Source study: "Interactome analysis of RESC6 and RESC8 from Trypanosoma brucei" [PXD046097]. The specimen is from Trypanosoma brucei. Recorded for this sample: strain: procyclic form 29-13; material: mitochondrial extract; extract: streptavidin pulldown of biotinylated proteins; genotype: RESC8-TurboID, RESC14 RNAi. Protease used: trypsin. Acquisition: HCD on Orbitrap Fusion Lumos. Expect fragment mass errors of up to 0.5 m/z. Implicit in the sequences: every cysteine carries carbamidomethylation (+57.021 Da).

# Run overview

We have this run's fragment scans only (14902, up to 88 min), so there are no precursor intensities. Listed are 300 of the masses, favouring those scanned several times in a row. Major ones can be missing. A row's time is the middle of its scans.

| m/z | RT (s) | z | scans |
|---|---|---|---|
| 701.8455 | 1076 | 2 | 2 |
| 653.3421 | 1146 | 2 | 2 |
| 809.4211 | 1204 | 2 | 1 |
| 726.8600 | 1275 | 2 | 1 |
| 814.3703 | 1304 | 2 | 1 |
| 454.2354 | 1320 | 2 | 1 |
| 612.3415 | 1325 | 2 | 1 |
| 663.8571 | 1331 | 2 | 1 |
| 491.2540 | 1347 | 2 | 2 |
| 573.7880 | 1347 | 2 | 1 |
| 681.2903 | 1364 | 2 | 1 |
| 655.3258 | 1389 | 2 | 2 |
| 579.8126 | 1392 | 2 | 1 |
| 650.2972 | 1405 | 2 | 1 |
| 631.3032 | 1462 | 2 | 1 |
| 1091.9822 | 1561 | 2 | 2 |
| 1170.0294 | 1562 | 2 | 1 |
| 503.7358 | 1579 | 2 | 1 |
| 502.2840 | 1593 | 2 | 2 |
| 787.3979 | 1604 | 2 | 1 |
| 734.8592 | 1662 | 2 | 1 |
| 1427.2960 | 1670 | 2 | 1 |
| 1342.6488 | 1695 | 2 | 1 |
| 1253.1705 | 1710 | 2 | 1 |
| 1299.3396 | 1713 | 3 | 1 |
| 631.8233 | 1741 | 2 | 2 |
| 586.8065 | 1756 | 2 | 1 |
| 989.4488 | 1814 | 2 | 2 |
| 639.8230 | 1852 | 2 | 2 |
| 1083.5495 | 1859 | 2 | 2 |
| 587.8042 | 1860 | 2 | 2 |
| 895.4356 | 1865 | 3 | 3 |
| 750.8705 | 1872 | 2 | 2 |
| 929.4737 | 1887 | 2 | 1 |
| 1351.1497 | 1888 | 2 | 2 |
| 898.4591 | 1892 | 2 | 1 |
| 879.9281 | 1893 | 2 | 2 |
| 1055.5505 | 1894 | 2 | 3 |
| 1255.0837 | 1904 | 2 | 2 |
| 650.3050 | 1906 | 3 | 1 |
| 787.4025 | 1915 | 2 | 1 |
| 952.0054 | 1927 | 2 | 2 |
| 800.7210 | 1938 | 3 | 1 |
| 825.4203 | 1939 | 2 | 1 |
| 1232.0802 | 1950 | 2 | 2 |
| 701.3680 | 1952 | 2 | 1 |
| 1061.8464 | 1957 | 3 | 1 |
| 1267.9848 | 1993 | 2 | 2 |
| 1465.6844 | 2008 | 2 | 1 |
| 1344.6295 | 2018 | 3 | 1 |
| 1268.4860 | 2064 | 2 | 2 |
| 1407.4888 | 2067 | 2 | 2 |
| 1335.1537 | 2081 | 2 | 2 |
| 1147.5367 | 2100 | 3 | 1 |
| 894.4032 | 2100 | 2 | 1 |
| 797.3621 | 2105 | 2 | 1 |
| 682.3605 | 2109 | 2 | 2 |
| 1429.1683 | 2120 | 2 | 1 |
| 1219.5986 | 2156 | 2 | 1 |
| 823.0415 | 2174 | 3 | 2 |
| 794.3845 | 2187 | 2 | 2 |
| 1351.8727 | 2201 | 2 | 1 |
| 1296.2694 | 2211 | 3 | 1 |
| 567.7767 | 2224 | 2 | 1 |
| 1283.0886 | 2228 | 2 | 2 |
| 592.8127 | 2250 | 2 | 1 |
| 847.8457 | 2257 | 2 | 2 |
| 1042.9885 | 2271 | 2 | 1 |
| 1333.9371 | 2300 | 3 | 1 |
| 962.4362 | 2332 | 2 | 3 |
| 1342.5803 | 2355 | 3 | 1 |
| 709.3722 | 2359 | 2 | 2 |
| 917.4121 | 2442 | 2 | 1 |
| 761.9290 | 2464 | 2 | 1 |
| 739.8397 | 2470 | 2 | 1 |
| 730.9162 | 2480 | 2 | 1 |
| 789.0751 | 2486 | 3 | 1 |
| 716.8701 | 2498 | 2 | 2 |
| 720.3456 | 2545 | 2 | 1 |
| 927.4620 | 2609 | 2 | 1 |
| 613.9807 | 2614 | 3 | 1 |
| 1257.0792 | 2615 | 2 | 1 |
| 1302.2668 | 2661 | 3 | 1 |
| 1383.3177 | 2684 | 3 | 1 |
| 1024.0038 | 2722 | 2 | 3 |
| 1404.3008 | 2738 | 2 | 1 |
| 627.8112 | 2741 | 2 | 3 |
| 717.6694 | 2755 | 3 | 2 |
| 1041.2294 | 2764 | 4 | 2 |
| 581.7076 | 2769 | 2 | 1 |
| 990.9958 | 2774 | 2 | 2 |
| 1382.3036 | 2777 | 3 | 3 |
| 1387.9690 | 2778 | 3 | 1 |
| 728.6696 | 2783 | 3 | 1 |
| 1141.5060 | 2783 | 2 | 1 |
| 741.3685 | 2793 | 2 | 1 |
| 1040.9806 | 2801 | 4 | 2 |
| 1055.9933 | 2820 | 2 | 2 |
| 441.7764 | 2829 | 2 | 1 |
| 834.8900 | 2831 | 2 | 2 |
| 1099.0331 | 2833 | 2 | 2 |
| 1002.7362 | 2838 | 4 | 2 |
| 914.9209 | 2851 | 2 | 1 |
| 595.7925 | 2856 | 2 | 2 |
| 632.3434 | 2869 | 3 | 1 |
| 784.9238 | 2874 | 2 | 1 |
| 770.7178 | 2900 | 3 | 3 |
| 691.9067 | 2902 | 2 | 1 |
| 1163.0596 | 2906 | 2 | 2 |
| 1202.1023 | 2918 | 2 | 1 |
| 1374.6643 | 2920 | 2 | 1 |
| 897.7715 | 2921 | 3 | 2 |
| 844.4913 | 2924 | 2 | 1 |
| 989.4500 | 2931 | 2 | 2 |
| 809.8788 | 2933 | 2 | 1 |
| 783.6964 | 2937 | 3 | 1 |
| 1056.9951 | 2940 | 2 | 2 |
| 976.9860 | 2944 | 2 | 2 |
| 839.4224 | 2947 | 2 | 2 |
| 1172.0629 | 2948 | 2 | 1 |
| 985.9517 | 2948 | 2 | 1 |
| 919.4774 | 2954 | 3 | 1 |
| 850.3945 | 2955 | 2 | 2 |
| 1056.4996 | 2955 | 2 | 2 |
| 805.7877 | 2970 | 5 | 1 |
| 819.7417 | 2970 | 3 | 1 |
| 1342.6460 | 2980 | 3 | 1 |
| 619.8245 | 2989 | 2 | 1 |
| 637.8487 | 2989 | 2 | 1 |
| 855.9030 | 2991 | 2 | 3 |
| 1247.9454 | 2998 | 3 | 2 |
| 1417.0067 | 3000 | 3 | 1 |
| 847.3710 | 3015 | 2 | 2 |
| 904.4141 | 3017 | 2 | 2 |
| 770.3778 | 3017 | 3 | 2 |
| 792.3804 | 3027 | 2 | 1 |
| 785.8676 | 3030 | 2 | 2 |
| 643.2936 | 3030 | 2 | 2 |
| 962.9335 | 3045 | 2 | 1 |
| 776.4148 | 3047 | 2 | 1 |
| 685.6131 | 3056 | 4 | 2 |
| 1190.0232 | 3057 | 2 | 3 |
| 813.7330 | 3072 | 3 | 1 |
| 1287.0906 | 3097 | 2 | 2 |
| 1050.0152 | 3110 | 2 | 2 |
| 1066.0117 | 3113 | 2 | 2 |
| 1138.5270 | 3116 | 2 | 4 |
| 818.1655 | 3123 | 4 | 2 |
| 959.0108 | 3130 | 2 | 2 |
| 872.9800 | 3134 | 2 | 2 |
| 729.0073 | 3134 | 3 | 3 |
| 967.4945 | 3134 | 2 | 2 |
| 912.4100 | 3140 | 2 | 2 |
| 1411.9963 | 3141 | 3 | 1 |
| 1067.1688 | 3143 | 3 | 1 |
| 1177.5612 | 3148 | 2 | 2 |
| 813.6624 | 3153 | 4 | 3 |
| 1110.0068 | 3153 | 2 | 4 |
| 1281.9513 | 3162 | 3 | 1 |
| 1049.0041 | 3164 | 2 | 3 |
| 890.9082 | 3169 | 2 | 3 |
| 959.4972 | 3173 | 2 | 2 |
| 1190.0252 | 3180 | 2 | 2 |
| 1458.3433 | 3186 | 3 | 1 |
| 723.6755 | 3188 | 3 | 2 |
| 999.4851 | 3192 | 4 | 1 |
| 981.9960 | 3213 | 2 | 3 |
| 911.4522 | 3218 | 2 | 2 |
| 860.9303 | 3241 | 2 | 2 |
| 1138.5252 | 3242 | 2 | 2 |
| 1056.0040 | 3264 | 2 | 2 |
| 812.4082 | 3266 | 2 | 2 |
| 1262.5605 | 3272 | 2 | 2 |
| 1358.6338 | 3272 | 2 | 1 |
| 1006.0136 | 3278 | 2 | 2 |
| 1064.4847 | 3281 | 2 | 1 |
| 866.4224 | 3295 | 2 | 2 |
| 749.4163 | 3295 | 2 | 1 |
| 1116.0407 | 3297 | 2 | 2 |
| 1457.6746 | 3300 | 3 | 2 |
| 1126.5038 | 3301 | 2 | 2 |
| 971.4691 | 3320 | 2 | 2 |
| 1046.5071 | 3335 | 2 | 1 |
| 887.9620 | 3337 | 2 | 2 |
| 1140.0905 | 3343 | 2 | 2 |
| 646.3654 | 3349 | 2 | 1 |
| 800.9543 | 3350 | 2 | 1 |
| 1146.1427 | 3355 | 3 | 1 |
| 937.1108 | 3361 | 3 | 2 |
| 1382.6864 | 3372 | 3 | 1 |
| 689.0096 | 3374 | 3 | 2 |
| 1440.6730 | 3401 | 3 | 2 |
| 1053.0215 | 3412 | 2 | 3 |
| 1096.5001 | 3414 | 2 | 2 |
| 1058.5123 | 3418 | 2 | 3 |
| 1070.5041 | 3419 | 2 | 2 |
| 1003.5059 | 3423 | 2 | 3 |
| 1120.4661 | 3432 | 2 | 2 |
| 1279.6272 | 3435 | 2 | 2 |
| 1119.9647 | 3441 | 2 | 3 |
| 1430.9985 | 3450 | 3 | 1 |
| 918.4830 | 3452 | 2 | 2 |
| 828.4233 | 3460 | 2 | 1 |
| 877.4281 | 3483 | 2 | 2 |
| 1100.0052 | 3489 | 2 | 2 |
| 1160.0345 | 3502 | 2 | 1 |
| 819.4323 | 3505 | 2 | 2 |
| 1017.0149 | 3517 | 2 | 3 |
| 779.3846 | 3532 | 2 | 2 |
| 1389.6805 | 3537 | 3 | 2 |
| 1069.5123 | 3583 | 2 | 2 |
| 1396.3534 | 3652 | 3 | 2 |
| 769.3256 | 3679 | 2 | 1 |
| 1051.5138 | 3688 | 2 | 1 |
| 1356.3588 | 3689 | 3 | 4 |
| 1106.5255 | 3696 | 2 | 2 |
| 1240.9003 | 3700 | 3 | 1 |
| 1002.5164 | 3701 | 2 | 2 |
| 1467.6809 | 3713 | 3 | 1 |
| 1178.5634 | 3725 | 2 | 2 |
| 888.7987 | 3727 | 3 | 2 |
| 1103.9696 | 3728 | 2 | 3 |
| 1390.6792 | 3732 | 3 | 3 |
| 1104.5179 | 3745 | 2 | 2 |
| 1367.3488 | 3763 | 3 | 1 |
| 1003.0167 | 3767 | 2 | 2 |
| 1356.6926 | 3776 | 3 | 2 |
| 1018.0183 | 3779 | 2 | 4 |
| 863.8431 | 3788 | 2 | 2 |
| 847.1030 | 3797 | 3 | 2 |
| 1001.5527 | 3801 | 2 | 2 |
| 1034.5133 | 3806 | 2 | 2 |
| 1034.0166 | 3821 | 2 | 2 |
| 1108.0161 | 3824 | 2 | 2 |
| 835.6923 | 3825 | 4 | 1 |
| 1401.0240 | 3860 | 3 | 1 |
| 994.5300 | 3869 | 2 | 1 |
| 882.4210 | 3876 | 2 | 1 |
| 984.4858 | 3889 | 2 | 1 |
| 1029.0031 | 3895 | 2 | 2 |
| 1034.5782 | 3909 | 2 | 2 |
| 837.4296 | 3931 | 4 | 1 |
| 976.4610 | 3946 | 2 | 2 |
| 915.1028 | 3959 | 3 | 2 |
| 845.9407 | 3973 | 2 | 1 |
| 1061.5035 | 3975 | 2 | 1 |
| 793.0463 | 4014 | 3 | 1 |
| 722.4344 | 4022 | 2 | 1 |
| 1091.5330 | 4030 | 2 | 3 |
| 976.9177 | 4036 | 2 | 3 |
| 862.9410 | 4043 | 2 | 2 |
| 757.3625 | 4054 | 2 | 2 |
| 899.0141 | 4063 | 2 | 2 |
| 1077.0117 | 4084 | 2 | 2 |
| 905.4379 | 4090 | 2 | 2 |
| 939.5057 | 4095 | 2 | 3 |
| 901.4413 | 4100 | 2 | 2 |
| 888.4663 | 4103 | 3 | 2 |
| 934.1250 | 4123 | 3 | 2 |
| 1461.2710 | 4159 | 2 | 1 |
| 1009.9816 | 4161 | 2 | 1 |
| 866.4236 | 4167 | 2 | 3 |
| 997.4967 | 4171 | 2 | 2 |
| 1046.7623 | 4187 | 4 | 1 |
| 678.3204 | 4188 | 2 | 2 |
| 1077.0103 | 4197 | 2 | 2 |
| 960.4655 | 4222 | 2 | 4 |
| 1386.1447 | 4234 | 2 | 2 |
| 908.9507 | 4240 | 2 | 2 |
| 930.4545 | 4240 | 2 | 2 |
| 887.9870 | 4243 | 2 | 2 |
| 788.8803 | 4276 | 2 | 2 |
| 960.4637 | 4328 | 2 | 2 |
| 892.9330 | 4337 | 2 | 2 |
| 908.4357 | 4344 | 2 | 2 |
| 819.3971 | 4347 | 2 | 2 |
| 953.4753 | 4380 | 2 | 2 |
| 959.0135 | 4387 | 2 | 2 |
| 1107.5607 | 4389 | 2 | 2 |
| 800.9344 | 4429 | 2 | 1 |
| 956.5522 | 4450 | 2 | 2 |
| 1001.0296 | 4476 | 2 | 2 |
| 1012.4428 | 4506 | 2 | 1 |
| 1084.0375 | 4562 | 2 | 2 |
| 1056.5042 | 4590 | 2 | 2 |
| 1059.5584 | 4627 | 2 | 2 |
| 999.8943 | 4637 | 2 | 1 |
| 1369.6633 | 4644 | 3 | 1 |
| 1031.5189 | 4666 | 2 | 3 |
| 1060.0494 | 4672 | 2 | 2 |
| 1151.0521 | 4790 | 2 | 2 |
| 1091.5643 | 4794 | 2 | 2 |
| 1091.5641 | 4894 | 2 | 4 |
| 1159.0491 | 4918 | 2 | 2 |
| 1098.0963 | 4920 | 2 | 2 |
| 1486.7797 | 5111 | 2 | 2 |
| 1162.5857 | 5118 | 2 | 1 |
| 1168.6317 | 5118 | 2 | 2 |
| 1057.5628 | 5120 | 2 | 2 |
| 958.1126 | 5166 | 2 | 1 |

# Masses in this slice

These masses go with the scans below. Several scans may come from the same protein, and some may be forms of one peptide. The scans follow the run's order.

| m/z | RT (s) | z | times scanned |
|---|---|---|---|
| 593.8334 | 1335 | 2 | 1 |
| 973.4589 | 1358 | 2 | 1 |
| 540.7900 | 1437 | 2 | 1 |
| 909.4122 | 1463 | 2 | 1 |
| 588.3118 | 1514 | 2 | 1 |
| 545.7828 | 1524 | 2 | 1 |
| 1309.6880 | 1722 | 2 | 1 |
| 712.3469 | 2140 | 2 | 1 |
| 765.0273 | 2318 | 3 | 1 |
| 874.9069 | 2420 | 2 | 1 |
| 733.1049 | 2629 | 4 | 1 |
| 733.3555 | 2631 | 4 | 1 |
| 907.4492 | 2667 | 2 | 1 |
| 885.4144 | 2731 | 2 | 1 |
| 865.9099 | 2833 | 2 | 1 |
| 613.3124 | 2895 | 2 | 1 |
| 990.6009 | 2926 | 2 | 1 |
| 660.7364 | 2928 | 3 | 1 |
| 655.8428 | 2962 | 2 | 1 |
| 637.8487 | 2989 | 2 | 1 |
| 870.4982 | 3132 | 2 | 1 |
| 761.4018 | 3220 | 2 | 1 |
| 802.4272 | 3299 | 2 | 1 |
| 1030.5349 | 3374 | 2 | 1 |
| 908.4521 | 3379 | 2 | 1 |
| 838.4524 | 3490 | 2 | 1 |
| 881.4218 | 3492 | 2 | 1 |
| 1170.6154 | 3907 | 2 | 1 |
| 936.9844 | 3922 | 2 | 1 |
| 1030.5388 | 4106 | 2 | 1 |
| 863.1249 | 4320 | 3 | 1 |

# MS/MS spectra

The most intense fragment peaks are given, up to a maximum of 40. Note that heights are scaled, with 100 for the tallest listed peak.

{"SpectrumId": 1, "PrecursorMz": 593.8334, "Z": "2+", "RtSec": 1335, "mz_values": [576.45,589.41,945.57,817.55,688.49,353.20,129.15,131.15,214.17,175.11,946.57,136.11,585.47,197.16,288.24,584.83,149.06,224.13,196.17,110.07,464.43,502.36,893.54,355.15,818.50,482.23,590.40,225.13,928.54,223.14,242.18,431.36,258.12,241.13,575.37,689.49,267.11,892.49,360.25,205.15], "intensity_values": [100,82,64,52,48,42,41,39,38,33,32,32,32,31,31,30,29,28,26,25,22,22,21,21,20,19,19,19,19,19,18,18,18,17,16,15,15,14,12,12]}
What each peak is: 175.11 = y1+ +R, 360.25 = y3+ +GK, 431.36 = y4+ +A, 502.36 = y5+ +A, 589.41 = y6+ +S, 688.49 = y7+ +V, 817.55 = y8+ +E, 945.57 = y9+ +Q, 242.18 = b2+ +QL, 928.54 = y9-NH3+, 464.43 = y9-H2O++, 224.13 = b2-H2O+, 353.20 = b3-NH3+, 482.23 = b4-NH3+, 214.17 = a2+, 584.83 = parent-H2O++, 590.40 = y6+ iso1, 689.49 = y7+ iso1, 818.50 = y8+ iso1, 946.57 = y9+ iso1
Call: QLQEVSAAGKR (99%)
From: EngB-type G domain-containing protein (Tb07.22O10.800, Q57XL1)

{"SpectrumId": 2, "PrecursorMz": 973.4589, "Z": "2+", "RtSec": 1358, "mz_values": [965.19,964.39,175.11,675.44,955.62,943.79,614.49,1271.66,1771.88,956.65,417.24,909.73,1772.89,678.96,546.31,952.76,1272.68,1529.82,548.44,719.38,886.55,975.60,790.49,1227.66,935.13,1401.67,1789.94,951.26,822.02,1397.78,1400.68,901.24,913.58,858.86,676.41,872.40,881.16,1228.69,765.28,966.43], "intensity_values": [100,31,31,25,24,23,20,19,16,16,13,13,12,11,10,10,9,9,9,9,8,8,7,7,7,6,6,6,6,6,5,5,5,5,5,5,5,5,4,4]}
What each peak is: 175.11 = y1+ +R, 417.24 = y3+ +LE, 546.31 = y4+ +E, 675.44 = y5+ +E, 790.49 = y6+ +D, 1227.66 = y10+, 614.49 = y10++, 678.96 = y11++ +E, 881.16 = y14++ +QFE, 909.73 = y15++ +G, 719.38 = b6+, 913.58 = b8+ +GH, 1271.66 = b11+ +SRD, 1400.68 = b12+ +E, 1529.82 = b13+ +E, 822.02 = b14++ +L, 1771.88 = b15+ +E, 886.55 = b15++, 964.39 = parent-H2O++, 676.41 = y5+ iso1, 1228.69 = y10+ iso1, 1272.68 = b11+ iso1, 1772.89 = b15+ iso1
Call: KGQFEEGHSRDEELER (99%)
From: Enoyl-CoA hydratase/isomerase domain-containing protein (Tb11.01.1910, Q383R4)

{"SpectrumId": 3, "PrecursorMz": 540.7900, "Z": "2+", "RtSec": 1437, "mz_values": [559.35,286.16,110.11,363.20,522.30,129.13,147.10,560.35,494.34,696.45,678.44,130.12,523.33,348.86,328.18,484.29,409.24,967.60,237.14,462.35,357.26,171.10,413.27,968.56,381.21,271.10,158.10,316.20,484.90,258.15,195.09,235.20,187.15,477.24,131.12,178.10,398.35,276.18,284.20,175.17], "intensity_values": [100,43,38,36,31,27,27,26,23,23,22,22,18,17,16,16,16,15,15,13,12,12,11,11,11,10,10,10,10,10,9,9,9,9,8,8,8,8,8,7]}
What each peak is: 147.10 = y1+ +K, 276.18 = y2+ +E, 363.20 = y3+ +S, 462.35 = y4+ +V, 559.35 = y5+ +P, 696.45 = y6+ +H, 348.86 = y6++, 398.35 = y7++ +V, 967.60 = y9+ +GD, 484.29 = y9++, 171.10 = b2+ +LG, 286.16 = b3+ +D, 522.30 = b5+ +VH, 129.13 = y1-H2O+, 678.44 = y6-H2O+, 357.26 = a4+, 494.34 = a5+, 258.15 = a3+ or y2-H2O+, 110.11 = Imm-H, 560.35 = y5+ iso1, 968.56 = y9+ iso1
Call: LGDVHPVSEK (99%)
From: Uncharacterized protein (Tb09.160.0760, Q38FW3)

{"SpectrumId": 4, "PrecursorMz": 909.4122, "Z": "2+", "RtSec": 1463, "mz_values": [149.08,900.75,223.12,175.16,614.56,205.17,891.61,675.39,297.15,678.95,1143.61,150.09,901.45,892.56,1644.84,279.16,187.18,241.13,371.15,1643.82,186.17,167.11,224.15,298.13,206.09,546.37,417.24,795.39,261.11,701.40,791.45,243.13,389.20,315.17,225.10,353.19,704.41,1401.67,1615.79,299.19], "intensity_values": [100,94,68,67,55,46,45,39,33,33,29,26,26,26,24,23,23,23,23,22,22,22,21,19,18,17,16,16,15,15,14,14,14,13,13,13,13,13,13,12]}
Relative to scan 2, the neutral mass is about 128.09 Da lighter. Recurring here: that scan's y1+, y3+, y4+, y5+, y10++ and y11++. Shifted by that mass: that scan's b11+ to 1143.61 (b10+ here), b13+ to 1401.67 (b12+ here), b15+ to 1643.82 (b14+ here).
What each peak is: 175.16 = y1+ +R, 417.24 = y3+ +LE, 546.37 = y4+ +E, 675.39 = y5+ +E, 614.56 = y10++, 678.95 = y11++ +E, 186.17 = b2+ +GQ, 1143.61 = b10+, 1401.67 = b12+ +EE, 701.40 = b12++, 1643.82 = b14+ +LE, 315.17 = b3-H2O+, 1615.79 = y13-NH3+ or a14+, 900.75 = parent-H2O++, 1644.84 = b14+ iso1
Call: GQFEEGHSRDEELER (98%)
From: Enoyl-CoA hydratase/isomerase domain-containing protein (Tb11.01.1910, Q383R4)

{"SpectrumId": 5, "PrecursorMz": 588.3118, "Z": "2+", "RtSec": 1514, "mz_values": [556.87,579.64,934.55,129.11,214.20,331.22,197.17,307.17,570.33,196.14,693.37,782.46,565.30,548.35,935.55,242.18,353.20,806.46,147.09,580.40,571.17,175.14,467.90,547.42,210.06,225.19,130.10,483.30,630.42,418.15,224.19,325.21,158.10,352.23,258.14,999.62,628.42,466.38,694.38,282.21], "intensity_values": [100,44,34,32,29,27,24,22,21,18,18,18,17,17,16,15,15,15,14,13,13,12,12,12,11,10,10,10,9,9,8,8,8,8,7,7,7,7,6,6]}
What each peak is: 147.09 = y1+ +K, 307.17 = y2+ +C, 565.30 = y4+ +EE, 693.37 = y5+ +K, 806.46 = y6+ +L, 934.55 = y8+ +GA, 467.90 = y8++, 242.18 = b2+ +QL, 483.30 = b5+ +GAL, 129.11 = y1-H2O+, 418.15 = y3-H2O+, 224.19 = b2-H2O+, 225.19 = b2-NH3+, 282.21 = b3-NH3+, 352.23 = b4-H2O+, 353.20 = b4-NH3+, 466.38 = b5-NH3+, 214.20 = a2+, 579.64 = parent-H2O++, 694.38 = y5+ iso1, 935.55 = y8+ iso1
Call: QLGALKEECK (99%)
From: Ubiquitin-like domain-containing protein (Tb09.160.0370, Q38G04)

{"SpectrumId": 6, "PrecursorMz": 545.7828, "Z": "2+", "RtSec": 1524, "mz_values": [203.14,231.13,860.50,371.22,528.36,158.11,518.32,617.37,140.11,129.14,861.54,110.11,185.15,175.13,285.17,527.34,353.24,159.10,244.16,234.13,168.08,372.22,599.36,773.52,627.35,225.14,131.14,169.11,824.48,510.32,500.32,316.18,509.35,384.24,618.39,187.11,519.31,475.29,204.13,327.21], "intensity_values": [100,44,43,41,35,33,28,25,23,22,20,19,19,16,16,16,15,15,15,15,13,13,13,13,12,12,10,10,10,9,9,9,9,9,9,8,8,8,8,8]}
What each peak is: 234.13 = y2+ +SK, 371.22 = y3+ +H, 518.32 = y4+ +F, 617.37 = y5+ +V, 773.52 = y7+ +GV, 860.50 = y8+ +S, 231.13 = b2+ +TE, 129.14 = y1-H2O+, 353.24 = y3-H2O+, 500.32 = y4-H2O+, 599.36 = y5-H2O+, 203.14 = a2+, 110.11 = Imm-H, 372.22 = y3+ iso1, 519.31 = y4+ iso1, 618.39 = y5+ iso1, 861.54 = y8+ iso1
Call: TESGVVFHSK (99%)
From: Flagellum targeting protein kharon1 (Tb10.6k15.1500, Q38A80)

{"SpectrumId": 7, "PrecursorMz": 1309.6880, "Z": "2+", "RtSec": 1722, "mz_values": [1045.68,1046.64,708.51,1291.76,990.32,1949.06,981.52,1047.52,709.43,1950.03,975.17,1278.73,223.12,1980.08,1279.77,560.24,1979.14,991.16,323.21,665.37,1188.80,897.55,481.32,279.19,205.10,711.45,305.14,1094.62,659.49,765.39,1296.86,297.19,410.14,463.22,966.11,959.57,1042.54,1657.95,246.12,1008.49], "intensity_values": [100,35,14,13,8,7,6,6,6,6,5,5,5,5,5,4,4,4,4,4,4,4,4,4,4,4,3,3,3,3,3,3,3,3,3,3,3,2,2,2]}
What each peak is: nothing assigned
Call: none found

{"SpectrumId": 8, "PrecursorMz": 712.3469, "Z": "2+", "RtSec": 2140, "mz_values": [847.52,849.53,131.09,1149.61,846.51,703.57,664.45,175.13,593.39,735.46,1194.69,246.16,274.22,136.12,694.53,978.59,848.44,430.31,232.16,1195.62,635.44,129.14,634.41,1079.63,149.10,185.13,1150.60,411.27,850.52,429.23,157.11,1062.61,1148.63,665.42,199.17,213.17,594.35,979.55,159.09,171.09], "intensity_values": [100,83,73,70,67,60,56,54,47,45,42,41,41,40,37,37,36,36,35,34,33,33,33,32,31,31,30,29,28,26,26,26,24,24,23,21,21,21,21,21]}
What each peak is: 175.13 = y1+ +R, 246.16 = y2+ +A, 430.31 = y4+ +AL, 593.39 = y5+ +Y, 664.45 = y6+ +A, 735.46 = y7+ +A, 849.53 = y8+ +N, 978.59 = y9+ +E, 1079.63 = y10+ +T, 1194.69 = y11+ +D, 157.11 = y1-H2O+, 1062.61 = y10-NH3+, 213.17 = b2-NH3+, 429.23 = b4-NH3+, 703.57 = parent-H2O++, 136.12 = Imm-Y, 594.35 = y5+ iso1, 665.42 = y6+ iso1, 850.52 = y8+ iso1, 979.55 = y9+ iso1, 1195.62 = y11+ iso1
Call: QTDTENAAYALAR (99%)
From: Probable eukaryotic initiation factor 4A (Tb11.01.0610, Q384E1)

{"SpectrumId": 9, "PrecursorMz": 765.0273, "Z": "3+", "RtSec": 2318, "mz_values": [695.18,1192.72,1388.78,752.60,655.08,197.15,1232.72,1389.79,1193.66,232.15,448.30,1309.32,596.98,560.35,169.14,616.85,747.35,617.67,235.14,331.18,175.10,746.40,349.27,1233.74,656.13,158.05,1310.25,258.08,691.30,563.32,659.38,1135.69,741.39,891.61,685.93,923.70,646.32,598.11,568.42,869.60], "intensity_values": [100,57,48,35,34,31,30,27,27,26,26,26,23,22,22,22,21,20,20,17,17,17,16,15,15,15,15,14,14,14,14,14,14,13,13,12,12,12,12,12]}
What each peak is: 563.32 = y5+, 891.61 = y8+ +SLK, 1135.69 = y10+ +ED, 568.42 = y10++, 1192.72 = y11+ +G, 596.98 = y11++, 646.32 = y12++ +V, 1388.78 = y13+ +P, 695.18 = y13++, 752.60 = y14++ +D, 349.27 = b3+ +TSC, 691.30 = b6+ +VEN, 685.93 = y13-H2O++, 331.18 = b3-H2O+, 175.10 = y1+ or b3++, 448.30 = y4+ or b4+, 923.70 = y17++ or b17++, 1193.66 = y11+ iso1, 1389.79 = y13+ iso1
Call: TSCVENVDPVGEDSLKDSSVR (99%)
From: Uncharacterized protein (Tb09.160.0760, Q38FW3)

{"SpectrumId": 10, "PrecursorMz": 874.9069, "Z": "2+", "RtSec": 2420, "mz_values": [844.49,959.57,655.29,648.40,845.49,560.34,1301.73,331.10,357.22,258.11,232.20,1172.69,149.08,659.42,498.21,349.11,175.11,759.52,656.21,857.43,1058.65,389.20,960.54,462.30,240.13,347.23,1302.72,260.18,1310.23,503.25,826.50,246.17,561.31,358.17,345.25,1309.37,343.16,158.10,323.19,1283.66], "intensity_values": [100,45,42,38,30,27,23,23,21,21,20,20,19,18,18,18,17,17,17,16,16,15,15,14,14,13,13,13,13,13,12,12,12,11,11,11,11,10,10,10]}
Against scan 9, the neutral mass is about 544.26 Da lighter. Recurring here: that scan's b3+. Moved by the same mass: scan 9's y8+ to 347.23 (y3+ here), y11+ to 648.40 (y6+ here), y13+ to 844.49 (y8+ here).
What each peak is: 260.18 = y2+ +LK, 347.23 = y3+ +S, 462.30 = y4+ +D, 648.40 = y6+ +GE, 844.49 = y8+ +PV, 959.57 = y9+ +D, 1058.65 = y10+ +V, 1172.69 = y11+ +N, 1301.73 = y12+ +E, 349.11 = b3+ +TSC, 826.50 = y8-H2O+, 1283.66 = y12-H2O+, 331.10 = b3-H2O+, 845.49 = y8+ iso1, 960.54 = y9+ iso1, 1302.72 = y12+ iso1
Call: TSCVENVDPVGEDSLK (99%)
From: Uncharacterized protein (Tb09.160.0760, Q38FW3)

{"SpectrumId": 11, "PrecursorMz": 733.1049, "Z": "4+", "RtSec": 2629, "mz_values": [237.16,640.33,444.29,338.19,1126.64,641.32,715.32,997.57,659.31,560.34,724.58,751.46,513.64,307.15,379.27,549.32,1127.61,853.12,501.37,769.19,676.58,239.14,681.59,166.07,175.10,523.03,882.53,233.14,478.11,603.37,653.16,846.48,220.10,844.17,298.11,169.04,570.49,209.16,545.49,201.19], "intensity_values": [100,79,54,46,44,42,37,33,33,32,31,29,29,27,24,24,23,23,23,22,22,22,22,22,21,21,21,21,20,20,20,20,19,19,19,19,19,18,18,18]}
What each peak is: 307.15 = y2+ +CK, 444.29 = y3+ +H, 640.33 = y5+ +PV, 882.53 = y7+ +IE, 997.57 = y8+ +D, 1126.64 = y9+ +E, 237.16 = b2+ +VH, 338.19 = b3+ +T, 523.03 = b10++, 653.16 = b12++ +IF, 681.59 = b13++ +G, 853.12 = b17++, 603.37 = b6-NH3+, 844.17 = b17-H2O++, 209.16 = a2+, 751.46 = b15-H2O++ or y6-H2O+, 641.32 = y5+ iso1, 1127.61 = y9+ iso1
Call: VHTPANATHDIFGTGQGVEDIEPVHCK (99%)
From: Flagellum targeting protein kharon1 (Tb10.6k15.1500, Q38A80)

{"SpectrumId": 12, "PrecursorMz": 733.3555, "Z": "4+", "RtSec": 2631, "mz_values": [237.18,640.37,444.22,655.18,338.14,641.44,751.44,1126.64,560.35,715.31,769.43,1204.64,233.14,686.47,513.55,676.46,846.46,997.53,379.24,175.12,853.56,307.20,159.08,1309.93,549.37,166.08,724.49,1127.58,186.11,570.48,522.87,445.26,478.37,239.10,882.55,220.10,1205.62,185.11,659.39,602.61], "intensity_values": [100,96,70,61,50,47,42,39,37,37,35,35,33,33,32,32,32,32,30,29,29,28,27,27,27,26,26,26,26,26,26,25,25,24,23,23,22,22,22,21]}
What each peak is: 307.20 = y2+ +CK, 444.22 = y3+ +H, 640.37 = y5+ +PV, 769.43 = y6+ +E, 882.55 = y7+ +I, 997.53 = y8+ +D, 1126.64 = y9+ +E, 237.18 = b2+ +VH, 338.14 = b3+ +T, 522.87 = b10++, 570.48 = b11-H2O++, 478.37 = a5+, 751.44 = b15-H2O++ or y6-H2O+, 445.26 = y3+ iso1, 641.44 = y5+ iso1, 1127.58 = y9+ iso1
Call: VHTPANATHDIFGTGQGVEDIEPVHCK selected as M+1 (85%)
From: Flagellum targeting protein kharon1 (Tb10.6k15.1500, Q38A80)

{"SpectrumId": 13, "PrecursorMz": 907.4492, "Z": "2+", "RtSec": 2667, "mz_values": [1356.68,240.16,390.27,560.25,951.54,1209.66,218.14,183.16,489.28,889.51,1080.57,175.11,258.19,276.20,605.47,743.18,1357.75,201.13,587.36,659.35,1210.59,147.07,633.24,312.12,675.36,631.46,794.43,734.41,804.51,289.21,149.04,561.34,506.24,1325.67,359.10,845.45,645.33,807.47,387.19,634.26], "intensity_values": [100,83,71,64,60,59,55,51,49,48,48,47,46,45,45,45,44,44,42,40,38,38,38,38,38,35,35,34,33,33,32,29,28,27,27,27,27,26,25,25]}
What each peak is: 147.07 = y1+ +K, 218.14 = y2+ +A, 289.21 = y3+ +A, 390.27 = y4+ +T, 489.28 = y5+ +V, 675.36 = y7+ +GE, 804.51 = y8+ +E, 951.54 = y9+ +F, 1080.57 = y10+ +E, 1209.66 = y11+ +E, 1356.68 = y12+ +F, 743.18 = y13++ +K, 807.47 = y14++ +E, 201.13 = b2+ +VT, 734.41 = b6+, 506.24 = b8++ +EF, 1325.67 = b11+ +EGE, 183.16 = b2-H2O+, 312.12 = b3-H2O+, 587.36 = b5-H2O+, 845.45 = b7-H2O+, 605.47 = y11++ or b5+, 1210.59 = y11+ iso1, 1357.75 = y12+ iso1
Call: VTEKFEEFEGEVTAAK (99%)
From: EngB-type G domain-containing protein (Tb07.22O10.800, Q57XL1)

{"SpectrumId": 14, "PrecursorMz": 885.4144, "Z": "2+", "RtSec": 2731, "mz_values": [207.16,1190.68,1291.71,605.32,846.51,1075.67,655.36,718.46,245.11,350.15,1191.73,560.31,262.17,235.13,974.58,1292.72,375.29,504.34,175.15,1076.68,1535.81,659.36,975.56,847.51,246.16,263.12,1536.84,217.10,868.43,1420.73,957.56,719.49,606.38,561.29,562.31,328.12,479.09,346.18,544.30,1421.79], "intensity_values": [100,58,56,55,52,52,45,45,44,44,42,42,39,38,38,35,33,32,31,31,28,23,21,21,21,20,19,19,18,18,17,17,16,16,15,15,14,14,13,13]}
What each peak is: 175.15 = y1+ +R, 262.17 = y2+ +S, 375.29 = y3+ +I, 504.34 = y4+ +E, 605.32 = y5+ +T, 718.46 = y6+ +L, 846.51 = y7+ +Q, 974.58 = y8+ +Q, 1075.67 = y9+ +T, 1190.68 = y10+ +D, 1291.71 = y11+ +T, 1420.73 = y12+ +E, 1535.81 = y13+ +D, 235.13 = b2+ +SF, 350.15 = b3+ +D, 957.56 = y8-NH3+, 217.10 = b2-H2O+, 207.16 = a2+, 479.09 = b4+ or y8-H2O++, 606.38 = y5+ iso1, 719.49 = y6+ iso1, 847.51 = y7+ iso1, 975.56 = y8+ iso1, 1076.68 = y9+ iso1, 1191.73 = y10+ iso1, 1292.72 = y11+ iso1, 1421.79 = y12+ iso1, 1536.84 = y13+ iso1
Call: SFDETDTQQLTEISR (99%)
From: Uncharacterized protein (Tb05.3C6.60, Q582F0)

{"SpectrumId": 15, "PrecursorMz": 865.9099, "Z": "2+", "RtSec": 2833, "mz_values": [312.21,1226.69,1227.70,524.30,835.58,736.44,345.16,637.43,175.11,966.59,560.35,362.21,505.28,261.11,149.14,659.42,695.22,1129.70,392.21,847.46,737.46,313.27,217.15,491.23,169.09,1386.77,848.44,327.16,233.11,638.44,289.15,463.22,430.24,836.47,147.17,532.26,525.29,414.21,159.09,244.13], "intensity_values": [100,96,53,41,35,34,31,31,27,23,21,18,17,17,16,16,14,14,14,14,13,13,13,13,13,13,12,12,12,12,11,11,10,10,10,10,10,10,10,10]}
What each peak is: 175.11 = y1+ +R, 312.21 = y2+ +H, 524.30 = y4+ +PD, 637.43 = y5+ +L, 736.44 = y6+ +V, 835.58 = y7+ +V, 966.59 = y8+ +M, 1129.70 = y9+ +Y, 1226.69 = y10+ +P, 1386.77 = y11+ +C, 217.15 = b2+ +TD, 345.16 = b3+ +Q, 505.28 = b4+ +C, 327.16 = b3-H2O+, 525.29 = y4+ iso1, 638.44 = y5+ iso1, 737.46 = y6+ iso1, 836.47 = y7+ iso1, 1227.70 = y10+ iso1
Call: TDQCPYMVVLPDHR (99%)
From: Uncharacterized protein (Tb09.160.0760, Q38FW3)

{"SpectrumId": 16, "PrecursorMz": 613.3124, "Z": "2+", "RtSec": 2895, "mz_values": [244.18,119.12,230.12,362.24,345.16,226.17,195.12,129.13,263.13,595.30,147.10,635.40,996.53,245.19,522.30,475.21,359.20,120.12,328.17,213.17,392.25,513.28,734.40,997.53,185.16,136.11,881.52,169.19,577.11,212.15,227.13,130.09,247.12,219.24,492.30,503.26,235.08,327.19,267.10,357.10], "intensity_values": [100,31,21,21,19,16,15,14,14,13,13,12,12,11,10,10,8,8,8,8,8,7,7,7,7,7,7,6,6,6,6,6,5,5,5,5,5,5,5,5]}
What each peak is: 147.10 = y1+ +K, 244.18 = y2+ +P, 359.20 = y3+ +D, 522.30 = y4+ +Y, 635.40 = y5+ +L, 734.40 = y6+ +V, 881.52 = y7+ +F, 996.53 = y8+ +D, 230.12 = b2+ +TQ, 345.16 = b3+ +D, 492.30 = b4+ +F, 129.13 = y1-H2O+, 226.17 = y2-H2O+, 212.15 = b2-H2O+, 213.17 = b2-NH3+, 327.19 = b3-H2O+, 328.17 = b3-NH3+, 475.21 = b4-NH3+, 120.12 = Imm-F, 136.11 = Imm-Y, 997.53 = y8+ iso1
Call: TQDFVLYDPK (99%)
From: Endonuclease/exonuclease/phosphatase domain-containing protein (Tb09.160.2280, Q38FG5)

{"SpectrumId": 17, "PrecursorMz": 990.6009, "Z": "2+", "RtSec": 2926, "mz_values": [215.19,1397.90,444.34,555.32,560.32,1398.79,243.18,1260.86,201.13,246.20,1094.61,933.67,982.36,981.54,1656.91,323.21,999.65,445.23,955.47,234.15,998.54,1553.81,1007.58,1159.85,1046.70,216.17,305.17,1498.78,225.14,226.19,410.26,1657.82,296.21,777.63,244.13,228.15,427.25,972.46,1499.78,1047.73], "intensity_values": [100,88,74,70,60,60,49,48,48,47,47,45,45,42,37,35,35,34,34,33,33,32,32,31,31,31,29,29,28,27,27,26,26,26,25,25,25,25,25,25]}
What each peak is: 933.67 = y8+, 1046.70 = y9+ +L, 1159.85 = y10+ +I, 1260.86 = y11+ +T, 1397.90 = y12+ +H, 1047.73 = b9+, 225.14 = b2-NH3+, 981.54 = parent-H2O++, 1398.79 = y12+ iso1
Call: KLNNIHTILPVLNHVVR (85%)
From: Chaperonin HSP60, mitochondrial (HSP60, Q37683)

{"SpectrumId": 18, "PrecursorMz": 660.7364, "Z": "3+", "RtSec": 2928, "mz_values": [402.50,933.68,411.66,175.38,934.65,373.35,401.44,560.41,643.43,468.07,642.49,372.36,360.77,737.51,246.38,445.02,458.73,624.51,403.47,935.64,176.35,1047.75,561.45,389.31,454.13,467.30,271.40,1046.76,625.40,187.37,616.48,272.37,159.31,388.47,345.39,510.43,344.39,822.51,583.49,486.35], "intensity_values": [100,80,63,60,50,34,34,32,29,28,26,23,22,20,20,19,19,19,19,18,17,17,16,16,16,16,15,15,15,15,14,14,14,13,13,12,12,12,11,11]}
The same neutral mass as scan 17, in a different charge state and at about the same time. Recurring here: that scan's b9+, y8+ and y9+.
What each peak is: 175.38 = y1+ +R, 373.35 = y3+ +VV, 187.37 = y3++, 510.43 = y4+ +H, 624.51 = y5+ +N, 737.51 = y6+ +L, 933.68 = y8+ +PV, 467.30 = y8++, 1046.76 = y9+ +L, 583.49 = b5+, 360.77 = b6++ +H, 411.66 = b7++ +T, 468.07 = b8++ +I, 1047.75 = b9+ +L
Call: KLNNIHTILPVLNHVVR (99%)
From: Chaperonin HSP60, mitochondrial (HSP60, Q37683)

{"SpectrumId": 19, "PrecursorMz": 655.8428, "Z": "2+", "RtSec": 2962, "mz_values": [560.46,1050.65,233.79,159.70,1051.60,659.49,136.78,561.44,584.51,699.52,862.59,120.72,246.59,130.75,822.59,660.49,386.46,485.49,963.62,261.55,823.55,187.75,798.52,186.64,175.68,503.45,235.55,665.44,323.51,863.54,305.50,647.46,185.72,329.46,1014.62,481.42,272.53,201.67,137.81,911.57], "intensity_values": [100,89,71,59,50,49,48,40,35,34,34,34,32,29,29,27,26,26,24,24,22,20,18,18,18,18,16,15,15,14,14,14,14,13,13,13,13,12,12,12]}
What each peak is: 329.46 = y3+ +GPR, 386.46 = y4+ +G, 485.49 = y5+ +V, 584.51 = y6+ +V, 699.52 = y7+ +D, 862.59 = y8+ +Y, 963.62 = y9+ +T, 1050.65 = y10+ +S, 798.52 = a7+, 863.54 = y8+ iso1, 1051.60 = y10+ iso1
Call: LFSTYDVVGGPR (99%)
From: Endonuclease/exonuclease/phosphatase domain-containing protein (Tb09.160.2280, Q38FG5)

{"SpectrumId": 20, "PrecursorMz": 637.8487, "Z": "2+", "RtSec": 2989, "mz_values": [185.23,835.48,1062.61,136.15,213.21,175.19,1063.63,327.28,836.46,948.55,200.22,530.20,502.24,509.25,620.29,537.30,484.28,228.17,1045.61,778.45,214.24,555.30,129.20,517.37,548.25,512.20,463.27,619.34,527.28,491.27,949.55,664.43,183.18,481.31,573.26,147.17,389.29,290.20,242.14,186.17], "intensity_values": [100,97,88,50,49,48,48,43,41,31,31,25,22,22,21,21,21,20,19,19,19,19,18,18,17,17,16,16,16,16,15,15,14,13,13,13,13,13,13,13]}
What each peak is: 175.19 = y1+ +R, 290.20 = y2+ +D, 389.29 = y3+ +V, 517.37 = y4+ +Q, 664.43 = y5+ +F, 778.45 = y6+ +N, 835.48 = y7+ +G, 948.55 = y8+ +L, 1062.61 = y9+ +N, 213.21 = b2+ +IV, 327.28 = b3+ +N, 1045.61 = y9-NH3+, 185.23 = a2+, 836.46 = y7+ iso1, 949.55 = y8+ iso1, 1063.63 = y9+ iso1
Call: IVNLGNFQVDR (99%)
From: J domain-containing protein (Tb11.02.2460, Q385T3)

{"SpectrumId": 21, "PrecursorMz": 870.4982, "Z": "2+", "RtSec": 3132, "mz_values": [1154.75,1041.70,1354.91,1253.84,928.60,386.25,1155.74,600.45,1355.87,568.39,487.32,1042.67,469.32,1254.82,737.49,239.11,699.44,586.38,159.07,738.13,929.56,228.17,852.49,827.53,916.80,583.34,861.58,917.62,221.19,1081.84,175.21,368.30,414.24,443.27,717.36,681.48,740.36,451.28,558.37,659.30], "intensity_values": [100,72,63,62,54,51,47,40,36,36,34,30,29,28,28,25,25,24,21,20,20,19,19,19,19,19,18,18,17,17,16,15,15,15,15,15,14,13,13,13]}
What each peak is: 175.21 = y1+ +R, 600.45 = y5+, 827.53 = y7+ +NI, 414.24 = y7++, 928.60 = y8+ +T, 1041.70 = y9+ +I, 1154.75 = y10+ +I, 1253.84 = y11+ +V, 1354.91 = y12+ +T, 386.25 = b3+ +TFH, 487.32 = b4+ +T, 586.38 = b5+ +V, 699.44 = b6+ +I, 583.34 = y5-NH3+, 737.49 = y13-H2O++, 368.30 = b3-H2O+, 469.32 = b4-H2O+, 568.39 = b5-H2O+, 681.48 = b6-H2O+, 221.19 = a2+, 558.37 = a5+, 861.58 = parent-H2O++, 929.56 = y8+ iso1, 1042.67 = y9+ iso1, 1155.74 = y10+ iso1, 1254.82 = y11+ iso1, 1355.87 = y12+ iso1
Call: TFHTVIITNIPQISR (99%)
From: ATPase, putative (Tb10.6k15.2460, Q38AF7)

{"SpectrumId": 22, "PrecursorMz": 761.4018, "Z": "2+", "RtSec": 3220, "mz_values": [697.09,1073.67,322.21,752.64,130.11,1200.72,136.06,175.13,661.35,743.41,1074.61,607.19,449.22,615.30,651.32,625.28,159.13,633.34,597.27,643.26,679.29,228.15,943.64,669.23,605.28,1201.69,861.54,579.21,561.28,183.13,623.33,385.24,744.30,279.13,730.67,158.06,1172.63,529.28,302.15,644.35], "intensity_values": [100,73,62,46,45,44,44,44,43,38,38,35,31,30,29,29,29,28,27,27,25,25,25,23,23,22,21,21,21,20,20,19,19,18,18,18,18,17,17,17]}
What each peak is: 175.13 = y1+ +R, 322.21 = y2+ +F, 661.35 = y5+ +PIE, 1073.67 = y9+, 615.30 = y10++ +R, 697.09 = y11++ +Y, 449.22 = b3+ +EYR, 861.54 = b7+, 1200.72 = b10+ +PIE, 158.06 = y1-NH3+, 529.28 = b4-NH3+, 1172.63 = a10+, 752.64 = parent-H2O++, 136.06 = Imm-Y, 1074.61 = y9+ iso1, 1201.69 = b10+ iso1
Call: EYRPLAMPIEFR (99%)
From: Enoyl-CoA hydratase/isomerase domain-containing protein (Tb11.01.1910, Q383R4)

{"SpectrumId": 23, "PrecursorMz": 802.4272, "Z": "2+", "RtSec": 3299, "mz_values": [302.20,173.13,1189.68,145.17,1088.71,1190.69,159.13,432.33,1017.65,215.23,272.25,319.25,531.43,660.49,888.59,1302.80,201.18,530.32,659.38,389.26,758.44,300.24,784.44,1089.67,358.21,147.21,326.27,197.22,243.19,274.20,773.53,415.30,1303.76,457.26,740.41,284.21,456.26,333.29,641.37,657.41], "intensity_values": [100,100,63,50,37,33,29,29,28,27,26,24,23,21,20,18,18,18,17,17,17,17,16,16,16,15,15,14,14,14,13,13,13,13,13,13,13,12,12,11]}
What each peak is: 147.21 = y1+ +K, 319.25 = y3+ +TA, 432.33 = y4+ +L, 531.43 = y5+ +V, 660.49 = y6+ +E, 773.53 = y7+ +I, 888.59 = y8+ +D, 1017.65 = y9+ +E, 1088.71 = y10+ +A, 1189.68 = y11+ +T, 1302.80 = y12+ +I, 173.13 = b2+ +TA, 302.20 = b3+ +E, 415.30 = b4+ +I, 201.18 = y2-NH3+, 284.21 = b3-H2O+, 145.17 = a2+, 274.20 = a3+, 1089.67 = y10+ iso1, 1190.69 = y11+ iso1, 1303.76 = y12+ iso1
Call: TAEITAEDIEVLTAK (99%)
From: J domain-containing protein (Tb11.02.2460, Q385T3)

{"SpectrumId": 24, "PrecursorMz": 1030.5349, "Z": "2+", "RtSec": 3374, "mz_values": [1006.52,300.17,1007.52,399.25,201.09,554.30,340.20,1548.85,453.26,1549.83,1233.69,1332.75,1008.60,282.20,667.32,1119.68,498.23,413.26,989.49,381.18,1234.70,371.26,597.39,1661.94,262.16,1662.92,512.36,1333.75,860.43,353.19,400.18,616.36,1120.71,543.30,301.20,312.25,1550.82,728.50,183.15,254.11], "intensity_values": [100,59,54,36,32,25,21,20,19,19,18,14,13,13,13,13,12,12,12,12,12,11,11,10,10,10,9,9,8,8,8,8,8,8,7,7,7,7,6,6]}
What each peak is: 262.16 = y2+ +DK, 554.30 = y4+ +YE, 667.32 = y5+ +I, 1006.52 = y8+ +PNQ, 1119.68 = y9+ +I, 1233.69 = y10+ +N, 1332.75 = y11+ +V, 1548.85 = y13+ +SE, 1661.94 = y14+ +I, 201.09 = b2+ +EA, 300.17 = b3+ +V, 399.25 = b4+ +V, 512.36 = b5+ +I, 728.50 = b7+ +SE, 989.49 = y8-NH3+, 183.15 = b2-H2O+, 282.20 = b3-H2O+, 381.18 = b4-H2O+, 371.26 = a4+, 400.18 = b4+ iso1, 1007.52 = y8+ iso1, 1120.71 = y9+ iso1, 1234.70 = y10+ iso1, 1333.75 = y11+ iso1, 1549.83 = y13+ iso1, 1662.92 = y14+ iso1
Call: EAVVISEVNIPNQIYEDK (99%)
From: Uncharacterized protein (Tb09.160.0760, Q38FW3)

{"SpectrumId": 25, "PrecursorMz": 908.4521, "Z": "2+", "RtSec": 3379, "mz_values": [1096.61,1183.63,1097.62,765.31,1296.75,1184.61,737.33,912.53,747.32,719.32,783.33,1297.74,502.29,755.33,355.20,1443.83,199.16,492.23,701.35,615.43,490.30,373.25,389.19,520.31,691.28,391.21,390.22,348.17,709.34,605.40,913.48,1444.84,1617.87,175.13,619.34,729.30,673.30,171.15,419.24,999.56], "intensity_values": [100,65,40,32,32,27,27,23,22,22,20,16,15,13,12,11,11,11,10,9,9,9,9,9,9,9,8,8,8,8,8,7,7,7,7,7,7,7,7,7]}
What each peak is: 175.13 = y1+ +R, 490.30 = y3+ +WE, 619.34 = y4+ +E, 912.53 = y7+ +PPV, 999.56 = y8+ +S, 1096.61 = y9+ +P, 1183.63 = y10+ +S, 1296.75 = y11+ +L, 1443.83 = y12+ +F, 1617.87 = y14+ +SS, 199.16 = b2+ +TP, 373.25 = b4+ +SS, 520.31 = b5+ +F, 701.35 = y5-NH3+, 355.20 = b4-H2O+, 502.29 = b5-H2O+, 615.43 = b6-H2O+, 171.15 = a2+, 492.23 = a5+, 605.40 = a6+, 913.48 = y7+ iso1, 1097.62 = y9+ iso1, 1184.61 = y10+ iso1, 1297.74 = y11+ iso1, 1444.84 = y12+ iso1
Call: TPSSFLSPSPPVEWER (99%)
From: Uncharacterized protein (Tb07.27E10.630, Q57ZF7)

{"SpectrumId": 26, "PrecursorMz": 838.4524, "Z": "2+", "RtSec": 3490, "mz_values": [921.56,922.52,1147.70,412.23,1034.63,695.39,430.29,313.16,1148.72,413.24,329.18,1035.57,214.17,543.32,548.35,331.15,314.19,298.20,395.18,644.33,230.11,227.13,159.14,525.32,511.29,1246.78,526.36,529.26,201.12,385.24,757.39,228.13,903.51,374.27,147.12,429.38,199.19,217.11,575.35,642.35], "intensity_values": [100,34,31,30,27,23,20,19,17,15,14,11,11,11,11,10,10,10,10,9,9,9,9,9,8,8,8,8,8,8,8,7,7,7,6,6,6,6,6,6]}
What each peak is: 147.12 = y1+ +K, 548.35 = y6+, 695.39 = y7+ +F, 921.56 = y9+ +PE, 1034.63 = y10+ +L, 1147.70 = y11+ +L, 1246.78 = y12+ +V, 214.17 = b2+ +VN, 329.18 = b3+ +D, 430.29 = b4+ +T, 529.26 = b5+ +V, 642.35 = b6+ +L, 903.51 = y9-H2O+, 412.23 = b4-H2O+, 511.29 = b5-H2O+, 922.52 = y9+ iso1, 1035.57 = y10+ iso1, 1148.72 = y11+ iso1
Call: VNDTVLLPEFGGSSIK (99%)
From: 10 kDa heat shock protein, putative (Tb07.27M11.610, Q57WR6)

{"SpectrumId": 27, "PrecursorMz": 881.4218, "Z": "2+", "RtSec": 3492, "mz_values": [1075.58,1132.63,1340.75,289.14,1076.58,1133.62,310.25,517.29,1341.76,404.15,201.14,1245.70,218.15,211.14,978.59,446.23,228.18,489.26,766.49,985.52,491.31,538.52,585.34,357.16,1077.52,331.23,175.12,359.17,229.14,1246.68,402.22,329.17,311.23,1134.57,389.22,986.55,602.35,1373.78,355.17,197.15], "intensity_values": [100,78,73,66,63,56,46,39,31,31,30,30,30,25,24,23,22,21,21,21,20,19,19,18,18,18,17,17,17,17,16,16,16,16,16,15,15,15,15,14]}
What each peak is: 218.15 = y2+ +AK, 331.23 = y3+ +L, 491.31 = y4+ +C, 766.49 = y6+ +FQ, 978.59 = y8+ +PD, 1075.58 = y9+ +P, 538.52 = y9++, 1132.63 = y10+ +G, 1245.70 = y11+ +L, 1373.78 = y13+ +GA, 229.14 = b2+ +DI, 389.22 = b3+ +C, 446.23 = b4+ +G, 517.29 = b5+ +A, 211.14 = b2-H2O+, 201.14 = a2+, 489.26 = a5+, 602.35 = a6+ or y5-NH3+, 1076.58 = y9+ iso1, 1133.62 = y10+ iso1, 1246.68 = y11+ iso1
Call: DICGALGPPDFQCLAK (99%)
From: ATPase, putative (Tb10.6k15.2460, Q38AF7)

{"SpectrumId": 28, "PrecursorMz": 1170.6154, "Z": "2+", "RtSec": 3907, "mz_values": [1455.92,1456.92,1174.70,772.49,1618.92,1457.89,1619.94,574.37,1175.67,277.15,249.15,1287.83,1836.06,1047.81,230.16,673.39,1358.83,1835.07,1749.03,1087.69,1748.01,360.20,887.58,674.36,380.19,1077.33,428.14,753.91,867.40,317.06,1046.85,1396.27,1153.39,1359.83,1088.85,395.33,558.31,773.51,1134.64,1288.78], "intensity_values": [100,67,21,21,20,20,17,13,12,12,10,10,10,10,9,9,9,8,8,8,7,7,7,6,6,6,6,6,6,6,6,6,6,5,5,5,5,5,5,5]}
What each peak is: 574.37 = y5+, 673.39 = y6+ +V, 772.49 = y7+ +V, 887.58 = y8+ +D, 1087.69 = y10+ +SI, 1174.70 = y11+ +S, 1287.83 = y12+ +L, 1358.83 = y13+ +A, 1455.92 = y14+ +P, 1618.92 = y15+ +Y, 1748.01 = y16+ +E, 1835.07 = y17+ +S, 277.15 = b2+ +YL, 360.20 = b3-H2O+, 867.40 = b7-H2O+, 249.15 = a2+, 773.51 = y7+ iso1, 1088.85 = y10+ iso1, 1175.67 = y11+ iso1, 1288.78 = y12+ iso1, 1359.83 = y13+ iso1, 1456.92 = y14+ iso1, 1619.94 = y15+ iso1, 1836.06 = y17+ iso1
Call: YLTQSEYPALSSIDVVGLQTR (99%)
From: Methyltransferase (Tb11.02.5100, Q384U7)

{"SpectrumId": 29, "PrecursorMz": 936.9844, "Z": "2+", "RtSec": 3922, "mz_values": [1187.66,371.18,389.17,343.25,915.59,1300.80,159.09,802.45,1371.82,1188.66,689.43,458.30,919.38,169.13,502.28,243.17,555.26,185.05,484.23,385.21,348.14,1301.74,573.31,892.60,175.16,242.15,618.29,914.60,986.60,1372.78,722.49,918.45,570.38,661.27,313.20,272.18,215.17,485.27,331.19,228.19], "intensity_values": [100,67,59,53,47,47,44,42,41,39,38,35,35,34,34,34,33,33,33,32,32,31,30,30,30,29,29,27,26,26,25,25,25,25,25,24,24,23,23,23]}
What each peak is: 343.25 = y3+ +PVK, 458.30 = y4+ +D, 618.29 = y5+ +C, 689.43 = y6+ +A, 802.45 = y7+ +L, 915.59 = y8+ +L, 986.60 = y9+ +A, 1187.66 = y11+ +SN, 1300.80 = y12+ +I, 1371.82 = y13+ +A, 389.17 = b3+ +EMQ, 502.28 = b4+ +L, 573.31 = b5+ +A, 228.19 = y2-H2O+, 243.17 = b2-H2O+, 371.18 = b3-H2O+, 484.23 = b4-H2O+, 555.26 = b5-H2O+, 1188.66 = y11+ iso1, 1301.74 = y12+ iso1, 1372.78 = y13+ iso1
Call: EMQLAISNALLACDPVK (99%)
From: Uncharacterized protein (30M24.350, Q586Q0)

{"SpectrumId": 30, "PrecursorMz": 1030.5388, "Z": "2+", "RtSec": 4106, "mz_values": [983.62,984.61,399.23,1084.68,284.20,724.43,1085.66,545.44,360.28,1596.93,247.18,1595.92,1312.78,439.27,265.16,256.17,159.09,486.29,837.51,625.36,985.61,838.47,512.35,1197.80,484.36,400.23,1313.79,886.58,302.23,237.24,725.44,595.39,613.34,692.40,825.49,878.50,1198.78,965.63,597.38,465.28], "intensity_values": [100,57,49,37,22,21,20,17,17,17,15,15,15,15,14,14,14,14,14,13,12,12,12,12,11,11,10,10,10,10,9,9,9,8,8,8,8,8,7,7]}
What each peak is: 545.44 = y5+, 886.58 = y8+ +PED, 983.62 = y9+ +P, 1084.68 = y10+ +T, 1197.80 = y11+ +I, 1312.78 = y12+ +D, 1595.92 = y14+ +PW, 265.16 = b2+ +YT, 465.28 = b4+ +LS, 965.63 = y9-H2O+, 247.18 = b2-H2O+, 360.28 = b3-H2O+, 237.24 = a2+, 159.09 = Imm-W, 984.61 = y9+ iso1, 1085.66 = y10+ iso1, 1198.78 = y11+ iso1, 1313.79 = y12+ iso1, 1596.93 = y14+ iso1
Call: YTLSPWDITPPEDSVVLK (90%)
From: Enoyl-CoA hydratase/isomerase domain-containing protein (Tb11.01.1910, Q383R4)

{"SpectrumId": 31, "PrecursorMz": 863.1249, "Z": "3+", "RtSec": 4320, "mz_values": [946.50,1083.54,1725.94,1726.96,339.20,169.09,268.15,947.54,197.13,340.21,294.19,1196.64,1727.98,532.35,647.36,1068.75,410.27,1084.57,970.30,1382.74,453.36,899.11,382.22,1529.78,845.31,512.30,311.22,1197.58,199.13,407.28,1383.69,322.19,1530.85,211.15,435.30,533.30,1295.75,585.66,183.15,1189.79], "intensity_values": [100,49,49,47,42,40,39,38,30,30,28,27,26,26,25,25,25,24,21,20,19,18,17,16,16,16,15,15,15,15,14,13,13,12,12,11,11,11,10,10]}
What each peak is: 532.35 = y5+, 647.36 = y6+ +D, 946.50 = y9+ +PSD, 1083.54 = y10+ +H, 1196.64 = y11+ +L, 1295.75 = y12+ +V, 1382.74 = y13+ +S, 1529.78 = y14+ +F, 1725.94 = y16+ +PV, 899.11 = y17++ +A, 970.30 = y19++ +AA, 453.36 = b4+, 322.19 = b3-H2O+, 435.30 = b4-H2O+, 199.13 = a2+, 533.30 = y5+ iso1, 947.54 = y9+ iso1, 1084.57 = y10+ iso1, 1197.58 = y11+ iso1, 1383.69 = y13+ iso1, 1530.85 = y14+ iso1, 1726.96 = y16+ iso1
Call: EPLLPVAAAPVFSVLHPSDDTNAAR (99%)
From: Uncharacterized protein (30M24.350, Q586Q0)

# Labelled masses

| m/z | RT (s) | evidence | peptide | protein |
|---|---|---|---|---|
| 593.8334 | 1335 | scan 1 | QLQEVSAAGKR | Tb07.22O10.800 |
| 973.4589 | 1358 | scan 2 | KGQFEEGHSRDEELER | Enoyl-CoA hydratase/isomerase domain-containing protein (Q383R4) |
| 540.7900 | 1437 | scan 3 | LGDVHPVSEK | Uncharacterized protein (Q38FW3) |
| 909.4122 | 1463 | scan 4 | GQFEEGHSRDEELER | Enoyl-CoA hydratase/isomerase domain-containing protein (Q383R4) |
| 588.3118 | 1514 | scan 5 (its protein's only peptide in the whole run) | QLGALKEECK | Ubiquitin-like domain-containing protein (Q38G04) (rests on one peptide) |
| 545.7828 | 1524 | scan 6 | TESGVVFHSK | Flagellum targeting protein kharon1 (Q38A80) |
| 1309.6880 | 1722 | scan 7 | unknown | - |
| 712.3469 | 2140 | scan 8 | QTDTENAAYALAR | Probable eukaryotic initiation factor 4A (Q384E1) |
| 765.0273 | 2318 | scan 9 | TSCVENVDPVGEDSLKDSSVR | Uncharacterized protein (Q38FW3) |
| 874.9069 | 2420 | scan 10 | TSCVENVDPVGEDSLK | Uncharacterized protein (Q38FW3) |
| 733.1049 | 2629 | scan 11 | VHTPANATHDIFGTGQGVEDIEPVHCK | Flagellum targeting protein kharon1 (Q38A80) |
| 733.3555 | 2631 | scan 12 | VHTPANATHDIFGTGQGVEDIEPVHCK selected as M+1 | Flagellum targeting protein kharon1 (Q38A80) |
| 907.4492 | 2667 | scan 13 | VTEKFEEFEGEVTAAK | Tb07.22O10.800 |
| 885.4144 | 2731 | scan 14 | SFDETDTQQLTEISR | Tb05.3C6.60 |
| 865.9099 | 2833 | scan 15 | TDQCPYMVVLPDHR | Uncharacterized protein (Q38FW3) |
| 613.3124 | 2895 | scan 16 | TQDFVLYDPK | Endonuclease/exonuclease/phosphatase domain-containing protein (Q38FG5) |
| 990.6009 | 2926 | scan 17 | KLNNIHTILPVLNHVVR | HSP60 |
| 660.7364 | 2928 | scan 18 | KLNNIHTILPVLNHVVR | HSP60 |
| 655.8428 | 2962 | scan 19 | LFSTYDVVGGPR | Endonuclease/exonuclease/phosphatase domain-containing protein (Q38FG5) |
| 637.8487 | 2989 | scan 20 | IVNLGNFQVDR | J domain-containing protein (Q385T3) |
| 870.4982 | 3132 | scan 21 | TFHTVIITNIPQISR | ATPase, putative (Q38AF7) |
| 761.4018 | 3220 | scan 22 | EYRPLAMPIEFR | Enoyl-CoA hydratase/isomerase domain-containing protein (Q383R4) |
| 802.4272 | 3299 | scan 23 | TAEITAEDIEVLTAK | J domain-containing protein (Q385T3) |
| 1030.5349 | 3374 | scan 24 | EAVVISEVNIPNQIYEDK | Uncharacterized protein (Q38FW3) |
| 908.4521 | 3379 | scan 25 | TPSSFLSPSPPVEWER | Tb07.27E10.630 |
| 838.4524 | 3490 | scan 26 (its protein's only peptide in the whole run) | VNDTVLLPEFGGSSIK | Tb07.27M11.610 (rests on one peptide) |
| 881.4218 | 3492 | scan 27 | DICGALGPPDFQCLAK | ATPase, putative (Q38AF7) |
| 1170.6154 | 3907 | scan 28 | YLTQSEYPALSSIDVVGLQTR | Methyltransferase (Q384U7) |
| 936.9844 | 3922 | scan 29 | EMQLAISNALLACDPVK | 30M24.350 |
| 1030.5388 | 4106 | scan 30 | YTLSPWDITPPEDSVVLK | Enoyl-CoA hydratase/isomerase domain-containing protein (Q383R4) |
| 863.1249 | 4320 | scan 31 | EPLLPVAAAPVFSVLHPSDDTNAAR | 30M24.350 |

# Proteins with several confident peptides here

- Scans 1 and 13: 2 peptides of EngB-type G domain-containing protein (Tb07.22O10.800, Q57XL1). These scans cover residues 73-83 and 832-847 of its 900 residues.
- Scans 2, 4, 22 and 30: 4 peptides of Enoyl-CoA hydratase/isomerase domain-containing protein (Tb11.01.1910, Q383R4). These scans cover residues 33-44, 611-628 and 1139-1154 of its 1211 residues.
- Scans 3, 9, 10, 15 and 24: 5 peptides of Uncharacterized protein (Tb09.160.0760, Q38FW3). These scans cover residues 24-62, 68-77 and 197-210 of its 407 residues.
- Scans 6, 11 and 12: 2 peptides of Flagellum targeting protein kharon1 (Tb10.6k15.1500, Q38A80). These scans cover residues 273-299 and 377-386 of its 411 residues.
- Scans 16 and 19: 2 peptides of Endonuclease/exonuclease/phosphatase domain-containing protein (Tb09.160.2280, Q38FG5). These scans cover residues 340-351 and 468-477 of its 531 residues.
- Scans 20 and 23: 2 peptides of J domain-containing protein (Tb11.02.2460, Q385T3). These scans cover residues 112-122 and 274-288 of its 443 residues.
- Scans 21 and 27: 2 peptides of ATPase, putative (Tb10.6k15.2460, Q38AF7). These scans cover residues 352-382 of its 492 residues.
- Scans 29 and 31: 2 peptides of Uncharacterized protein (30M24.350, Q586Q0). These scans cover residues 368-392 and 616-632 of its 656 residues.